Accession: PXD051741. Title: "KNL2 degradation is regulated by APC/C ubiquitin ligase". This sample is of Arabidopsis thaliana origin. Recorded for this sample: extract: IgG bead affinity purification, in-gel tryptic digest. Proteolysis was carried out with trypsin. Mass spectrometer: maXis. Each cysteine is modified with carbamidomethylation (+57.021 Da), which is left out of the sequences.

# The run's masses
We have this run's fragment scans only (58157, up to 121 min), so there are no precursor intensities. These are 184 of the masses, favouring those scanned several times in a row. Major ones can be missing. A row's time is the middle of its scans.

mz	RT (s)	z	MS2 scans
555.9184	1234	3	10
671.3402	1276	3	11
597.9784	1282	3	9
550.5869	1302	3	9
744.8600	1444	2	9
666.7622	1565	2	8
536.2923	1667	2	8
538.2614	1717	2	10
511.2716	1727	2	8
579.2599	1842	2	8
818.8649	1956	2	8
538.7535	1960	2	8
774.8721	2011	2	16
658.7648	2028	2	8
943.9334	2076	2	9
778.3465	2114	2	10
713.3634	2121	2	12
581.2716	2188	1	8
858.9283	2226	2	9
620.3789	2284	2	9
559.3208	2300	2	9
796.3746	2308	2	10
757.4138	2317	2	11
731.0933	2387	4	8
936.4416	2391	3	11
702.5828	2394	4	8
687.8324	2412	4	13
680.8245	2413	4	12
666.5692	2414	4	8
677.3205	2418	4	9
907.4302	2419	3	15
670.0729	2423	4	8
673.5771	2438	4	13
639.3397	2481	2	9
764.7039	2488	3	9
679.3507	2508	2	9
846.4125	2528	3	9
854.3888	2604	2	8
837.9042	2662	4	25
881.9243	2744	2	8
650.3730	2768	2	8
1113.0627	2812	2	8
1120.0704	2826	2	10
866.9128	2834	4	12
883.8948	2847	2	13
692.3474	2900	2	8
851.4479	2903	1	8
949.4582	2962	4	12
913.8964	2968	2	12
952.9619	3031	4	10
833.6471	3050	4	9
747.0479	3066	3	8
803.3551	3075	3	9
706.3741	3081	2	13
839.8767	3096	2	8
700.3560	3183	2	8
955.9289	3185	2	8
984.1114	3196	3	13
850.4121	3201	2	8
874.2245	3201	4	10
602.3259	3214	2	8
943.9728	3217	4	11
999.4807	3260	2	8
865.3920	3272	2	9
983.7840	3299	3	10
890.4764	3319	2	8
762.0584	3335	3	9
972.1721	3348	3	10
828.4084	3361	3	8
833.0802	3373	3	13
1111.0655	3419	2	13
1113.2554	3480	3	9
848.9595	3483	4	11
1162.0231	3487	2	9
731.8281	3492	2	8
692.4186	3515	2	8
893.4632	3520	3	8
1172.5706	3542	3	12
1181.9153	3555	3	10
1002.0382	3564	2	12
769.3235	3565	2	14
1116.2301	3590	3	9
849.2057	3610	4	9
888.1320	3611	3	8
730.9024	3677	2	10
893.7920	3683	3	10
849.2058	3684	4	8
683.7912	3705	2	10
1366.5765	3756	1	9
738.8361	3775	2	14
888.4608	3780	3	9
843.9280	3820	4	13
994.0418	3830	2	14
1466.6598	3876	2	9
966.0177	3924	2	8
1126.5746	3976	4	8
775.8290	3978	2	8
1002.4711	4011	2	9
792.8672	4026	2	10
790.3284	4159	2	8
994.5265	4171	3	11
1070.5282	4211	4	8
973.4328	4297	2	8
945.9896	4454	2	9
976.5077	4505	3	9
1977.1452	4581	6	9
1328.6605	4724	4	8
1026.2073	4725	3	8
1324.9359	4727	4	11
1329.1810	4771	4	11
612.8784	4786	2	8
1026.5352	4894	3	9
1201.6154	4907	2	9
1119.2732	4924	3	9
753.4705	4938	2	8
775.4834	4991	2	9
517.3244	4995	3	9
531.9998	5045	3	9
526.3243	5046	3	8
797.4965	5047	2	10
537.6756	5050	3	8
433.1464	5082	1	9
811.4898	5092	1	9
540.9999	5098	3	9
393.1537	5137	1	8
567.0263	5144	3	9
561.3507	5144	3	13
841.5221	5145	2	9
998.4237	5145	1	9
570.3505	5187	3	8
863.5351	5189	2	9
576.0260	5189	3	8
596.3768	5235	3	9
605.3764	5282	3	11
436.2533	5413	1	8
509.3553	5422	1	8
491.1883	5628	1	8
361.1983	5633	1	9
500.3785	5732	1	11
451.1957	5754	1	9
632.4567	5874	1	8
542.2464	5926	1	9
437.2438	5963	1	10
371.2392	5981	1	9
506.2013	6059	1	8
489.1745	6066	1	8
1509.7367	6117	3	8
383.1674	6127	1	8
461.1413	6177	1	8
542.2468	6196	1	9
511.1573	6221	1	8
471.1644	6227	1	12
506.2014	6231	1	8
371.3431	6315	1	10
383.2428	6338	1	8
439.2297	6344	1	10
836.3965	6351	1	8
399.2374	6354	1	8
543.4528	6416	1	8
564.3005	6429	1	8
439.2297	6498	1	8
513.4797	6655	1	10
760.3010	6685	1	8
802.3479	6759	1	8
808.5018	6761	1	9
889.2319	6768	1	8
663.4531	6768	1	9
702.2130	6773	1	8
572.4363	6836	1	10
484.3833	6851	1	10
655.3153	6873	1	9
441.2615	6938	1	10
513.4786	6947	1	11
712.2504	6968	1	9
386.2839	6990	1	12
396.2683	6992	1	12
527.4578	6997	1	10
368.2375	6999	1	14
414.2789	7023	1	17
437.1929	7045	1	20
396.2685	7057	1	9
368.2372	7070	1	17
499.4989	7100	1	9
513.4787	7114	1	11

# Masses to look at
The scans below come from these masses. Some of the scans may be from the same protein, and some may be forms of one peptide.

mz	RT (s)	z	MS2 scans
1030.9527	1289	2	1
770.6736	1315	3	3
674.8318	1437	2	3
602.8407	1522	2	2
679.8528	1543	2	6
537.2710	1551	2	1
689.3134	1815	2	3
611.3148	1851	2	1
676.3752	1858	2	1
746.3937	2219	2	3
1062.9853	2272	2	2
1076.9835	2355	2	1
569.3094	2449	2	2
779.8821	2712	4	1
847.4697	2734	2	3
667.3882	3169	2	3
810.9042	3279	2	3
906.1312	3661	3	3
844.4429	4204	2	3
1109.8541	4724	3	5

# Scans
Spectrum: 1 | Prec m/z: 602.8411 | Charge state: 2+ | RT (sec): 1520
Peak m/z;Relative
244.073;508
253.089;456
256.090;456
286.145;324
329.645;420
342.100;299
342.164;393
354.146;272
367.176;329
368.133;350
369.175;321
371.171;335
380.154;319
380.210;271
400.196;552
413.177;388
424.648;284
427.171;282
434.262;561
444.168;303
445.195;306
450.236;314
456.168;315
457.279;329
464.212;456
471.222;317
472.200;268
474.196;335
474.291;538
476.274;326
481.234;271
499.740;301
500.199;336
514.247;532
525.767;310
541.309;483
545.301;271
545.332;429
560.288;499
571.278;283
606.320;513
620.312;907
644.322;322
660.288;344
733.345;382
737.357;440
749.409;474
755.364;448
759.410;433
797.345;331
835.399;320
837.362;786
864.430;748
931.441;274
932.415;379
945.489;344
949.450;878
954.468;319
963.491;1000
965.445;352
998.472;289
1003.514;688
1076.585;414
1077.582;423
Best hit: KLVDDTVSSIK [probable]
Assignments:
  434.262 y4
  749.409 y7
  864.430 y8
  1076.585 y10
  945.489 b9
  1077.582 y10 iso1

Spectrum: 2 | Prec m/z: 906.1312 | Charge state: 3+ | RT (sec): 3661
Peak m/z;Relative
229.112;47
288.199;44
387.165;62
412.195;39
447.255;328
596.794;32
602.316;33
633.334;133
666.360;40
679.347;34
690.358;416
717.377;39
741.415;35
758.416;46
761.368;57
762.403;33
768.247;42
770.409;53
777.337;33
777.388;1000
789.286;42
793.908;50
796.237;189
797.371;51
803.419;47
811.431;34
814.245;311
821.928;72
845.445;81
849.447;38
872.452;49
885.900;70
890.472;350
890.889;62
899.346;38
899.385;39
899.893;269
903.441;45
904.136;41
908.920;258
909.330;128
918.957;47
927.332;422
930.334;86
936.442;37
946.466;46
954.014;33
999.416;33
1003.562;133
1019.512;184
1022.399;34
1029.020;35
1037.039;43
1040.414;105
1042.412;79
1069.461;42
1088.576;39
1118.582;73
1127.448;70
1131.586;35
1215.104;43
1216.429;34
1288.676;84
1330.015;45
Best hit: ISSTVNSVGSAAPWAGIVTNSDSNILR [probable]
Assignments:
  288.199 y2
  717.377 y6
  1019.512 y9
  1118.582 y10
  1288.676 y12
  821.928 y15 2+
  1215.104 y24 2+
  602.316 b6
  845.445 b9
  770.409 b8-H2O

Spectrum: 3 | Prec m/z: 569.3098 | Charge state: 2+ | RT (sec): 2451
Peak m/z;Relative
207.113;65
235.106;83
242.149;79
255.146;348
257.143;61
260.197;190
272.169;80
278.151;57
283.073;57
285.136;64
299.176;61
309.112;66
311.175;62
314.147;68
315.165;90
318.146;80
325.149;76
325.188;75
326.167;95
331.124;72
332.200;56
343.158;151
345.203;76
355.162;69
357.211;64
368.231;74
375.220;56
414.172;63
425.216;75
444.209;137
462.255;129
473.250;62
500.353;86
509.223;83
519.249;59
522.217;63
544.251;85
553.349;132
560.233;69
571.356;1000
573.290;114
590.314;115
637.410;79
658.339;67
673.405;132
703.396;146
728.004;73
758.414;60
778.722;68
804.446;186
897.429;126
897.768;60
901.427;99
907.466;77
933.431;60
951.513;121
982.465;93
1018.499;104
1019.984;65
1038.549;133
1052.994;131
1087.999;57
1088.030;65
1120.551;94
Best hit: VSFTLQSDLK [confident]
Assignments:
  260.197 y2
  375.220 y3
  462.255 y4
  590.314 y5
  703.396 y6
  804.446 y7
  951.513 y8
  1038.549 y9
  357.211 y3-H2O
  573.290 y5-NH3

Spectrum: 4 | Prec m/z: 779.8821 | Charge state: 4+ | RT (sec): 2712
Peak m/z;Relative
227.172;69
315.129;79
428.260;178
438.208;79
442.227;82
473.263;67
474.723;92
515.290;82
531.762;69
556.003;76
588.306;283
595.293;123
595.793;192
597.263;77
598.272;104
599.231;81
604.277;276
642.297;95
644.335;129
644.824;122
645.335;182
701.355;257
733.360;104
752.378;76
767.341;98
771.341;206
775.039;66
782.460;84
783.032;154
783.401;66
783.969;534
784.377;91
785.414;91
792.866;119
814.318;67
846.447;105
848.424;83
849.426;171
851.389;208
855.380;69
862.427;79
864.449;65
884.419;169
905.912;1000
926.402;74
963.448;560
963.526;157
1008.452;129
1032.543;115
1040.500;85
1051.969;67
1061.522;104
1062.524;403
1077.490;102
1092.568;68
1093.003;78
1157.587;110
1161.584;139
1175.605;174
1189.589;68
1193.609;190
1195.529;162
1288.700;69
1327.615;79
Best hit: EIATAHQLVETIPEQEDTNILEQSHDR [probable]
Assignments:
  642.297 y5
  771.341 y6
  884.419 y7
  1327.615 y11
  792.866 y13 2+
  905.912 y15 2+
  604.277 y15 3+
  1077.490 y18 2+
  864.449 b8
  963.526 b9
  1092.568 b10
  1193.609 b11
  733.360 b7-H2O
  846.447 b8-H2O
  473.263 b9-H2O 2+
  1175.605 b11-H2O
  588.306 b11-H2O 2+
  1288.700 b12-H2O
  645.335 b12-NH3 2+
  438.208 int(TAHQ)
  599.231 int(PEQED)

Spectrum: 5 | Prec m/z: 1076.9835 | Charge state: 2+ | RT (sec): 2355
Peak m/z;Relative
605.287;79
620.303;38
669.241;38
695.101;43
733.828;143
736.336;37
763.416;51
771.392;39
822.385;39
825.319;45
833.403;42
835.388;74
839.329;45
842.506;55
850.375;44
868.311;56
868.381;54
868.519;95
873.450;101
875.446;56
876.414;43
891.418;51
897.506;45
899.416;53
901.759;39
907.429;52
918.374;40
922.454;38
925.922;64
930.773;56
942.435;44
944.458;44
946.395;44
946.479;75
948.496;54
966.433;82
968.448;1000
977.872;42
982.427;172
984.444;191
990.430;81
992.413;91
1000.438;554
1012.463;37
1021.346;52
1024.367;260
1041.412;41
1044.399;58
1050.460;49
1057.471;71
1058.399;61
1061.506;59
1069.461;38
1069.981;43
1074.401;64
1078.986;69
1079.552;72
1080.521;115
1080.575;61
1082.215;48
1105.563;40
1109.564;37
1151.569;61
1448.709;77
Best hit: ESSTGDGAWSTQLVESQNEK [probable]
Assignments:
  605.287 y5
  833.403 y7
  946.479 y8
  1448.709 y12
  1012.463 y19 2+

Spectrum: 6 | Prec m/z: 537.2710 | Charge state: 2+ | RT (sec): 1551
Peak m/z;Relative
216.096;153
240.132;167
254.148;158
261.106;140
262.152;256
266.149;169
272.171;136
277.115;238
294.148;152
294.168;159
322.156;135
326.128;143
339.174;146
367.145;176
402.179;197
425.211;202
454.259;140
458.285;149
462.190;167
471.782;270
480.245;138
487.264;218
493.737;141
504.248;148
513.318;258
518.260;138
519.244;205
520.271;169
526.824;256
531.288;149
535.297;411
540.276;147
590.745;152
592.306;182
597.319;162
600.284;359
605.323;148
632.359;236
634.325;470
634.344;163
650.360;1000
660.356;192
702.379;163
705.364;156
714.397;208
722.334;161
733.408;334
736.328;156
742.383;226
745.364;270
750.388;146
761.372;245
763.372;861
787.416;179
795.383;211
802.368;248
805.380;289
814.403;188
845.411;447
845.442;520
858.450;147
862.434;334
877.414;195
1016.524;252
Best hit: NPVEFSQPR [confident]
Assignments:
  272.171 y2
  487.264 y4
  634.325 y5
  763.372 y6
  862.434 y7
  480.245 y8 2+
  802.368 b7
  745.364 y6-H2O
  845.411 y7-NH3
  294.148 b3-NH3

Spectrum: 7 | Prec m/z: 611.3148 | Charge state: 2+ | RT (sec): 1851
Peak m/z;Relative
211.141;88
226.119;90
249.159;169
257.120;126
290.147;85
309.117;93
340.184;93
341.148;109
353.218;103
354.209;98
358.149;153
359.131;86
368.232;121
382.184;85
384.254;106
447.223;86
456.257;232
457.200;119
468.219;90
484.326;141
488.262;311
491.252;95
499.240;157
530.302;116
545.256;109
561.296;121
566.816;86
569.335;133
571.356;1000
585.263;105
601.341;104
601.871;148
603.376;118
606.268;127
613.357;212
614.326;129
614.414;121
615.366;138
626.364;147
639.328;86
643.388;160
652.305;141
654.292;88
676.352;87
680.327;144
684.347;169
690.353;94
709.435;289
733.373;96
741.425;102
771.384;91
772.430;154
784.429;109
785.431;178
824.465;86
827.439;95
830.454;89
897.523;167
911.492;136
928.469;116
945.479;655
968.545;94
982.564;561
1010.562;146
Best hit: YLDTQIHGFK [probable]
Assignments:
  488.262 y4
  601.341 y5
  830.454 y7
  945.479 y8
  249.159 a2

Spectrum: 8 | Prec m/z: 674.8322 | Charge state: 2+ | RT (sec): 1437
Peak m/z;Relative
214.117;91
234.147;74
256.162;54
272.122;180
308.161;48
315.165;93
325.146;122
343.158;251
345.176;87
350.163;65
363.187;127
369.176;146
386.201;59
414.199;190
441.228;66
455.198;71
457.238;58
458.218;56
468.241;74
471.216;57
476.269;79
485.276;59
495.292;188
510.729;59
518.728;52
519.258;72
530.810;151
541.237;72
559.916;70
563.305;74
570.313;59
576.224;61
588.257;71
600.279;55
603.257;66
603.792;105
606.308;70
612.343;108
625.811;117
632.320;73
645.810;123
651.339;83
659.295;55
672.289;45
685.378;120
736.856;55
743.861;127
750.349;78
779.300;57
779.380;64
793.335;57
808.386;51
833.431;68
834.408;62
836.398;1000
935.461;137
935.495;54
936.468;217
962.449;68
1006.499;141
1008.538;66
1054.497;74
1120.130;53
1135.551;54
Best hit: AAAEAVGESSLESK [confident]
Assignments:
  234.147 y2
  363.187 y3
  476.269 y4
  563.305 y5
  779.380 y7
  836.398 y8
  935.461 y9
  468.241 y9 2+
  1006.499 y10
  1135.551 y11
  603.792 y12 2+
  214.117 b3
  343.158 b4
  414.199 b5
  345.176 y3-H2O
  632.320 y6-H2O
  325.146 b4-H2O
  315.165 a4
  386.201 a5
  272.122 int(AAE)

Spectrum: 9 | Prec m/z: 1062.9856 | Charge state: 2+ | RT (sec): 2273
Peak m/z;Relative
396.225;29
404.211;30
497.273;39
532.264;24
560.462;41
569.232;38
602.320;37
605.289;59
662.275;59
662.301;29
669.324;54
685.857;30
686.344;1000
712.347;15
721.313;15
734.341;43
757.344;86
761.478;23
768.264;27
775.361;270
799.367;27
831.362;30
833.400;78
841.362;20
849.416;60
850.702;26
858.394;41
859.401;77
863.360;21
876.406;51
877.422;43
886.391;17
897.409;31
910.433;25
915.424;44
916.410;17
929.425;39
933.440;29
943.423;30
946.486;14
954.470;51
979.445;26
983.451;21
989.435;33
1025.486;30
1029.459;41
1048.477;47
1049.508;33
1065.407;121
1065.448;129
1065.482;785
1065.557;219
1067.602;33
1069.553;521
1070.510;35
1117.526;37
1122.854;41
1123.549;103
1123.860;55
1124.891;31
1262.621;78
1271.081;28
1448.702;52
Best hit: ESSTGSGAWSTQLVESQNEK [probable]
Assignments:
  605.289 y5
  833.400 y7
  946.486 y8
  1262.621 y11
  1448.702 y12
  863.360 b9

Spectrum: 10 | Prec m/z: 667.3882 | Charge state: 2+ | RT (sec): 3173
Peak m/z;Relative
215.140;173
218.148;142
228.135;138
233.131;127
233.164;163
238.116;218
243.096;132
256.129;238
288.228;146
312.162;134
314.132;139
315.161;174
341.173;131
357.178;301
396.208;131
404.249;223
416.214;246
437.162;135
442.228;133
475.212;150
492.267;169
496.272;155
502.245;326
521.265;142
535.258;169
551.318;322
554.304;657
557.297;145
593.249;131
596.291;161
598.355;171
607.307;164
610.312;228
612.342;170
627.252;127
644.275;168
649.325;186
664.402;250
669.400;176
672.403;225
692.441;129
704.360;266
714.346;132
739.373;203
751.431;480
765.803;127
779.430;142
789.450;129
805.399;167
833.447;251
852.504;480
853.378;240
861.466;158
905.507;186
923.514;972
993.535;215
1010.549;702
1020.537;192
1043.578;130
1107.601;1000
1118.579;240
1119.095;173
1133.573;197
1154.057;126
Best hit: LIPSATSLFSVAK [confident]
Assignments:
  218.148 y2
  404.249 y4
  551.318 y5
  664.402 y6
  751.431 y7
  923.514 y9
  1010.549 y10
  1107.601 y11
  554.304 y11 2+
  905.507 y9-H2O
  238.116 int(PSA-H2O)
  256.129 int(PSA)
  357.178 int(PSAT)

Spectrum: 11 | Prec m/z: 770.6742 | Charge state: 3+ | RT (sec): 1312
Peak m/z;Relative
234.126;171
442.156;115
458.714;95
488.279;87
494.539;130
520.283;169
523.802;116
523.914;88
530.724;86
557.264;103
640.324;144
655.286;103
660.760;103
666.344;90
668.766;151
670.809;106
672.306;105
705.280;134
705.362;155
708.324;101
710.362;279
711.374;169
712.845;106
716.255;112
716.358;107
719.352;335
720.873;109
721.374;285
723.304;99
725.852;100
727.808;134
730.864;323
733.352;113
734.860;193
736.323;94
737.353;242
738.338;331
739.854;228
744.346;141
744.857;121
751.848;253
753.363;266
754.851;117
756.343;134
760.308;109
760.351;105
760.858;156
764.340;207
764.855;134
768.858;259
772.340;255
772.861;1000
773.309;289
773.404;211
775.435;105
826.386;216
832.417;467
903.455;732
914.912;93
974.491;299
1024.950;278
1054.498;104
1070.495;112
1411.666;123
Best hit: NFSDEKNEENEAATENNQVK [probable]
Assignments:
  488.279 y4
  832.417 y7
  903.455 y8
  974.491 y9
  738.338 y13 2+
  1024.950 y18 2+
  668.766 b11 2+
  914.912 y16-H2O 2+
  234.126 a2

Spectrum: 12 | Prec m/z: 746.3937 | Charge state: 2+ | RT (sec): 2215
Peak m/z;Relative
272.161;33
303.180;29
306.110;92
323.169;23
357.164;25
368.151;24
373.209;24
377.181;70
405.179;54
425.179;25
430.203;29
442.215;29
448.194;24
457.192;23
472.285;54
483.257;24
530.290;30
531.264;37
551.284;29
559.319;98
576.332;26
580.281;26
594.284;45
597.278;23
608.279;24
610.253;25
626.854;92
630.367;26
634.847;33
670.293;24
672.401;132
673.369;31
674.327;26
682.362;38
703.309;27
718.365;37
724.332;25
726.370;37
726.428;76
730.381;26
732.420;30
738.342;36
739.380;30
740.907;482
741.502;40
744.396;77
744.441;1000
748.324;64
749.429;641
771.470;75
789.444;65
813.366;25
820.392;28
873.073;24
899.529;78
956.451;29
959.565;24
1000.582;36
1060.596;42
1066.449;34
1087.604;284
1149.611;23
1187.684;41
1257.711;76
Best hit: SM(+15.99)AVSTQVLSPSLR [confident]
Assignments:
  472.285 y4
  559.319 y5
  672.401 y6
  771.470 y7
  899.529 y8
  1000.582 y9
  1087.604 y10
  1257.711 y12
  306.110 b3
  405.179 b4
  820.392 b8
  703.309 b7-H2O
  377.181 a4

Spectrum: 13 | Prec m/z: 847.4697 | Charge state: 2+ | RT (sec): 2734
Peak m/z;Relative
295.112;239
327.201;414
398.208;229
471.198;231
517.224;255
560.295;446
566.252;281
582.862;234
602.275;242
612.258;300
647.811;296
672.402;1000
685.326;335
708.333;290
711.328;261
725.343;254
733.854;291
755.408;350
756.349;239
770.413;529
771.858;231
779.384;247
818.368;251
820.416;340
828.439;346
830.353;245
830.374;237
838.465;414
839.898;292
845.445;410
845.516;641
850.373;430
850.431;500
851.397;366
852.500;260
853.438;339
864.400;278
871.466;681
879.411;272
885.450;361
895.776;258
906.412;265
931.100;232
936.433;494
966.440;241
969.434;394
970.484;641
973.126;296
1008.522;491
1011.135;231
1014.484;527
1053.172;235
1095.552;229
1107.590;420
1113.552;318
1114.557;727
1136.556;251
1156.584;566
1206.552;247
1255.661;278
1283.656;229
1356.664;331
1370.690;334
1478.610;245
Best hit: ALAALFVHTPAGELQR [probable]
Assignments:
  770.413 y7
  871.466 y8
  1008.522 y9
  1107.590 y10
  755.408 y14 2+
  327.201 b4
  853.438 y8-H2O
  838.465 precursor-H2O 2+

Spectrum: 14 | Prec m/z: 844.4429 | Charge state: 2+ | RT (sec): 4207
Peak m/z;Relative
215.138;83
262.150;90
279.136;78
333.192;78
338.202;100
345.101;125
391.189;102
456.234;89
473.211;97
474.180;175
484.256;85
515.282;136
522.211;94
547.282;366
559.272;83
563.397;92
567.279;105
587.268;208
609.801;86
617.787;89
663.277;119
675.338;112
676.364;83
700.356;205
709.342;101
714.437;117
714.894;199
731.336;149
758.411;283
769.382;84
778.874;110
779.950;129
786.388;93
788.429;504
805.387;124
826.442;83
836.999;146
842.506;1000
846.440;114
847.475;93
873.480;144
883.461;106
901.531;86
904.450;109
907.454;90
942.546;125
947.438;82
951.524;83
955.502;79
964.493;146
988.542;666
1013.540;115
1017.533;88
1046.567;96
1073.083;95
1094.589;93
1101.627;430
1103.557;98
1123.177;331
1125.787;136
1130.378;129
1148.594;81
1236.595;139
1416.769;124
Best hit: SPSSDLLSILQGVTDR [confident]
Assignments:
  391.189 y3
  547.282 y5
  675.338 y6
  788.429 y7
  988.542 y9
  1101.627 y10
  1416.769 y13
  474.180 b5
  587.268 b6
  700.356 b7
  1013.540 b10
  769.382 b8-H2O
  559.272 a6

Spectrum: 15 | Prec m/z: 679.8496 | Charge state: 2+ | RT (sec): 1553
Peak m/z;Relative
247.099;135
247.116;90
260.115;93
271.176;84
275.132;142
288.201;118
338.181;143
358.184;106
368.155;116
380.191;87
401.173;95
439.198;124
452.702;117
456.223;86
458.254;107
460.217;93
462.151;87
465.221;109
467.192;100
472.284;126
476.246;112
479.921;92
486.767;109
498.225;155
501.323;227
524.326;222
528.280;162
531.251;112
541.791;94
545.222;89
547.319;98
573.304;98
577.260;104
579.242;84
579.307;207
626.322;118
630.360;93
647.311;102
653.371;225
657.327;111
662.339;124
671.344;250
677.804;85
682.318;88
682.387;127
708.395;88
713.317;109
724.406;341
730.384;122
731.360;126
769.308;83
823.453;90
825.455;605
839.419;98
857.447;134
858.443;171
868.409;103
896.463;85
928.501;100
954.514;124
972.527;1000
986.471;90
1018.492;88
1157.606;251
Best hit: AEGQFTAEHVIR picked at isotope +1 [confident]
Assignments:
  288.201 y2
  524.326 y4
  653.371 y5
  724.406 y6
  825.455 y7
  972.527 y8
  486.767 y8 2+
  1157.606 y10
  579.307 y10 2+
  271.176 y2-NH3
  954.514 y8-H2O
  541.791 y9-H2O 2+
  368.155 b4-H2O

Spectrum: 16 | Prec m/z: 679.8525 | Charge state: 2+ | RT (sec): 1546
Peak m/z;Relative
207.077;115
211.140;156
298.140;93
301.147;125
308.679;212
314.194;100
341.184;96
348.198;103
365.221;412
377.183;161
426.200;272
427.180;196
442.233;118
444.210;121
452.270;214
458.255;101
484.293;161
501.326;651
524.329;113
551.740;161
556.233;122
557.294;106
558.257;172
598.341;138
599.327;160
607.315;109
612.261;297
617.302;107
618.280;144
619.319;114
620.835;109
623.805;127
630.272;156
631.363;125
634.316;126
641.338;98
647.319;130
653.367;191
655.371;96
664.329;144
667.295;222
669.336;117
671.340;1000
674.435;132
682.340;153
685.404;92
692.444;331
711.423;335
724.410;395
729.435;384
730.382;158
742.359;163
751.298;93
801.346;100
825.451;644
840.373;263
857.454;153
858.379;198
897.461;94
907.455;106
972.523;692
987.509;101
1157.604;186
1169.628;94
Best hit: AEGQFTAEHVIR picked at isotope +1 [probable]
Assignments:
  524.329 y4
  653.367 y5
  724.410 y6
  825.451 y7
  972.523 y8
  1157.604 y10

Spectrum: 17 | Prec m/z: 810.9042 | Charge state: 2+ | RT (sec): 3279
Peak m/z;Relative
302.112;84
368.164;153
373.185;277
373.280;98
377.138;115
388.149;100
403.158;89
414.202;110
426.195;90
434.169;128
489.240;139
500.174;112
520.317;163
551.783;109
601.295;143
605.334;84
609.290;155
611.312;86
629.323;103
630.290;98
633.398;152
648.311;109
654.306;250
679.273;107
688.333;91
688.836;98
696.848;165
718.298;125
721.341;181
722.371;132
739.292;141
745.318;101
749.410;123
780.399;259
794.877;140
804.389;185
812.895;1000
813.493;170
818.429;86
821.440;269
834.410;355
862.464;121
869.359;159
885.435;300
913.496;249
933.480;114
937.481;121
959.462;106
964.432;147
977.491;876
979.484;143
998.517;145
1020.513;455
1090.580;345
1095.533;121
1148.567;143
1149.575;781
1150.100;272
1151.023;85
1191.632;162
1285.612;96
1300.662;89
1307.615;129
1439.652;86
Best hit: LDPFQSVSVACLER [probable]
Assignments:
  648.311 y5
  834.410 y7
  933.480 y8
  1020.513 y9
  1148.567 y10
  696.848 y12 2+
  601.295 b5
  688.333 b6

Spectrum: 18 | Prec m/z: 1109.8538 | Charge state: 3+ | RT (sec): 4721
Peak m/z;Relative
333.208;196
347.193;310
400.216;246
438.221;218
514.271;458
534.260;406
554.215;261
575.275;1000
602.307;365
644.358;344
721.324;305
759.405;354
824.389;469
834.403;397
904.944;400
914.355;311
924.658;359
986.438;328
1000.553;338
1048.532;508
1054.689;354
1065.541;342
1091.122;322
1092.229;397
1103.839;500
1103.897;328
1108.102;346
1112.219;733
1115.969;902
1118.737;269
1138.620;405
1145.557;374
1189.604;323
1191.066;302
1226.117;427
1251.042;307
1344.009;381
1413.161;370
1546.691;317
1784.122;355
Best hit: TTPAGEYLTAALNDFDPEEYEGLAAIADGANK [possible]
Assignments:
  575.275 y6
  759.405 y8
  1000.553 y11
  824.389 y16 2+
  1189.604 b12
  1103.839 precursor-H2O 3+

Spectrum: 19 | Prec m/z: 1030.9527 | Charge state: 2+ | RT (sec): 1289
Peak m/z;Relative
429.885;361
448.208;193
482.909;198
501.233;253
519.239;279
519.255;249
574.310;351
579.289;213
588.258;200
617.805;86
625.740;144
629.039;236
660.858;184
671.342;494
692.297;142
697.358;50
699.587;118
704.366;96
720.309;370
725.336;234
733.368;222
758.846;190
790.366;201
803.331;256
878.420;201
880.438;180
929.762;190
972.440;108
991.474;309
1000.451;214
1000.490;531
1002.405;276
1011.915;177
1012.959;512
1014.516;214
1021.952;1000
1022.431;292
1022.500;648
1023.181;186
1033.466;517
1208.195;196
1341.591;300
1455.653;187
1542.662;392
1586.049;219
Best hit: SSTATASNTSQM(+15.99)SSEVDSVR [probable]
Assignments:
  704.366 y6
  878.420 y8
  1341.591 y12
  1455.653 y13
  1542.662 y14
  448.208 b5
  519.239 b6
  720.309 b8
  501.233 b6-H2O
  588.258 b7-H2O
  1021.952 precursor-H2O 2+
  1022.431 precursor-NH3 2+

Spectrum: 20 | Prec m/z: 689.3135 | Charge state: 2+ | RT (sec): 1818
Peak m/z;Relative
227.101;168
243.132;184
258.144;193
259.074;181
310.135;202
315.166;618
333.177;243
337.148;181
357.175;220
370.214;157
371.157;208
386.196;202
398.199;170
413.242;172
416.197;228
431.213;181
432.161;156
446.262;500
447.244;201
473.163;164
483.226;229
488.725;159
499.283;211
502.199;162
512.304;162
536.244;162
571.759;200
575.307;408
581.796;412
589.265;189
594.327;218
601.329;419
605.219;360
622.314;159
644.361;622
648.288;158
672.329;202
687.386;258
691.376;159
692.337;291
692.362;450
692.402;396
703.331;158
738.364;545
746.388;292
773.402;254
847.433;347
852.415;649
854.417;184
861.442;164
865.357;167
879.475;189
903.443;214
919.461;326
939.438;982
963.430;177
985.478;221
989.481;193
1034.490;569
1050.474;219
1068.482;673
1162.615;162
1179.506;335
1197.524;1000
Best hit: (+42.01)-SAQM(+15.99)EEPETLGK [probable]
Assignments:
  644.361 y6
  773.402 y7
  589.265 y10 2+
  605.219 b5
  985.478 y9-CH4SO

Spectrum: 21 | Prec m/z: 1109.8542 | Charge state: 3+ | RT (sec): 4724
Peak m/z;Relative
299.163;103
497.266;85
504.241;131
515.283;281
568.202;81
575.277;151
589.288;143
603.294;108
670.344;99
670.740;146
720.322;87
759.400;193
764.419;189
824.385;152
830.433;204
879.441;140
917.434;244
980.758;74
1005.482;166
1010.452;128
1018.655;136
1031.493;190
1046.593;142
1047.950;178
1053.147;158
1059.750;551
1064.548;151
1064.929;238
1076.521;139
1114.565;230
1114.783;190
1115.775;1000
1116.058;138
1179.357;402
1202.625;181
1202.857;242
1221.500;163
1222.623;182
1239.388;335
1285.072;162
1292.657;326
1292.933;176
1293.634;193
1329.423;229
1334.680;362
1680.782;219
Best hit: TTPAGEYLTAALNDFDPEEYEGLAAIADGANK [probable]
Assignments:
  504.241 y5
  575.277 y6
  759.400 y8
  830.433 y9
  1292.657 y13
  824.385 y16 2+
  720.322 b7
  1005.482 b10
  1076.521 b11
  1680.782 b16
  670.344 y7-H2O

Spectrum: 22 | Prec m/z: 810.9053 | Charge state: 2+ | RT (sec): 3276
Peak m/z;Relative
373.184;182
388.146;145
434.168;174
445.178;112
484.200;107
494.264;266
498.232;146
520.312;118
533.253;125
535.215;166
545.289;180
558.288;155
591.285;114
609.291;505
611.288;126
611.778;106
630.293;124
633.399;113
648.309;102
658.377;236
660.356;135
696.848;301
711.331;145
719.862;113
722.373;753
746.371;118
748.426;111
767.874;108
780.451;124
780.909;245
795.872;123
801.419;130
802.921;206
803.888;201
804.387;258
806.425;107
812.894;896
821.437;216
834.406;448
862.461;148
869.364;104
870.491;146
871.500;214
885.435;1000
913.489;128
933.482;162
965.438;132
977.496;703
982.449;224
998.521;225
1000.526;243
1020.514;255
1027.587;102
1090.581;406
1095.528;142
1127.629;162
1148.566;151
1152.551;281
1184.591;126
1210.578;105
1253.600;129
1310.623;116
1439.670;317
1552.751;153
The same precursor as scan 17 and at about the same time. Recurring here: that scan's y5, y7, y8, y9, y10 and y12 2+.
Best hit: LDPFQSVSVACLER [probable]
Assignments:
  648.309 y5
  834.406 y7
  933.482 y8
  1020.514 y9
  1148.566 y10
  696.848 y12 2+
  630.293 y5-H2O

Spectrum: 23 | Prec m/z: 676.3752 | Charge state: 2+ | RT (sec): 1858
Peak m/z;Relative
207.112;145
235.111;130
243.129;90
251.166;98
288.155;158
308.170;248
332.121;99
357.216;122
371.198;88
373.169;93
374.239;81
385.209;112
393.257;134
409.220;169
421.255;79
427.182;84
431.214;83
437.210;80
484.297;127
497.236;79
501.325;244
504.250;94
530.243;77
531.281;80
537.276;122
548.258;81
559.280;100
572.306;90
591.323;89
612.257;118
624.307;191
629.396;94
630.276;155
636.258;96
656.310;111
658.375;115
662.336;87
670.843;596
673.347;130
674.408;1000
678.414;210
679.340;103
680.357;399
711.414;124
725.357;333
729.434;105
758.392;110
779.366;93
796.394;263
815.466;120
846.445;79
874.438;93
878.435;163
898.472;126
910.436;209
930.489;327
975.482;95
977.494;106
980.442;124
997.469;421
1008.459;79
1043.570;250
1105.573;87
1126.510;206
Best hit: LGHIDADGVVQVK picked at isotope +1 [confident]
Assignments:
  374.239 y3
  629.396 y6
  815.466 y8
  930.489 y9
  1043.570 y10
  308.170 b3
  421.255 b4
  779.366 b8
  878.435 b9
  977.494 b10
  357.216 y3-NH3
  393.257 a4

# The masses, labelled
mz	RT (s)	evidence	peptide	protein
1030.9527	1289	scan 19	SSTATASNTSQM(+15.99)SSEVDSVR	EXA1
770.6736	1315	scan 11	NFSDEKNEENEAATENNQVK	At2g34300
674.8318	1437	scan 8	AAAEAVGESSLESK	HEN2
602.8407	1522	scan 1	KLVDDTVSSIK	Nucleolar protein (Q0WVM5)
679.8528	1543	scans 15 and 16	AEGQFTAEHVIR picked at isotope +1	HEN2
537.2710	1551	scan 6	NPVEFSQPR	EXA1
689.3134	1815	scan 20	(+42.01)-SAQM(+15.99)EEPETLGK	HEN2
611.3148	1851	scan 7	YLDTQIHGFK	KIN14A
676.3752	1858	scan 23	LGHIDADGVVQVK picked at isotope +1	HEN2
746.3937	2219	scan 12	SM(+15.99)AVSTQVLSPSLR	KIN14A
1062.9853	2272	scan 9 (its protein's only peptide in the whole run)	ESSTGSGAWSTQLVESQNEK	At1g29470 (rests on one peptide)
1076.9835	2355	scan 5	ESSTGDGAWSTQLVESQNEK	At2g34300
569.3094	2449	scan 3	VSFTLQSDLK	KIN14A (or a close relative)
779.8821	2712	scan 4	EIATAHQLVETIPEQEDTNILEQSHDR	KIN14A
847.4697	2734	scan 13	ALAALFVHTPAGELQR	KIN14A
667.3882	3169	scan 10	LIPSATSLFSVAK	Nucleolar protein (Q0WVM5)
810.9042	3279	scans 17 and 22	LDPFQSVSVACLER	HEN2
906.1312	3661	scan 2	ISSTVNSVGSAAPWAGIVTNSDSNILR	EXA1
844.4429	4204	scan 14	SPSSDLLSILQGVTDR	EXA1
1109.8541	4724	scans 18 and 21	TTPAGEYLTAALNDFDPEEYEGLAAIADGANK	KIN14A

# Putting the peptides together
- Scans 1 and 10: 2 peptides of Nucleolar protein (At1g63810, Q0WVM5). These scans cover residues 30-40 and 175-187 of its 1053 residues.
- Scans 2, 6, 14 and 19: 4 peptides of Protein ESSENTIAL FOR POTEXVIRUS ACCUMULATION 1 (EXA1, Q9FMM3). These scans cover residues 375-383, 749-764, 1165-1184 and 1232-1258 of its 1714 residues.
- Scans 3, 4, 7, 12, 13 and 21: 6 peptides of Kinesin-like protein KIN-14A (KIN14A, Q9LX99). These scans cover residues 521-530, 659-672, 718-749, 849-858, 909-924 and 1122-1148 of its 1273 residues. 1 of the peptides could also come from a close relative. Scan 18 may belong here too.
- Scans 5 and 11: 2 peptides of Probable methyltransferase PMT25 (At2g34300, Q0WT31). These scans cover residues 75-94 and 205-224 of its 770 residues.
- Scans 8, 15, 16, 17, 20, 22 and 23: 5 peptides of DExH-box ATP-dependent RNA helicase DExH10 (HEN2, Q9ZVW2). These scans cover residues 2-13, 82-95, 527-538, 813-825 and 962-975 of its 995 residues.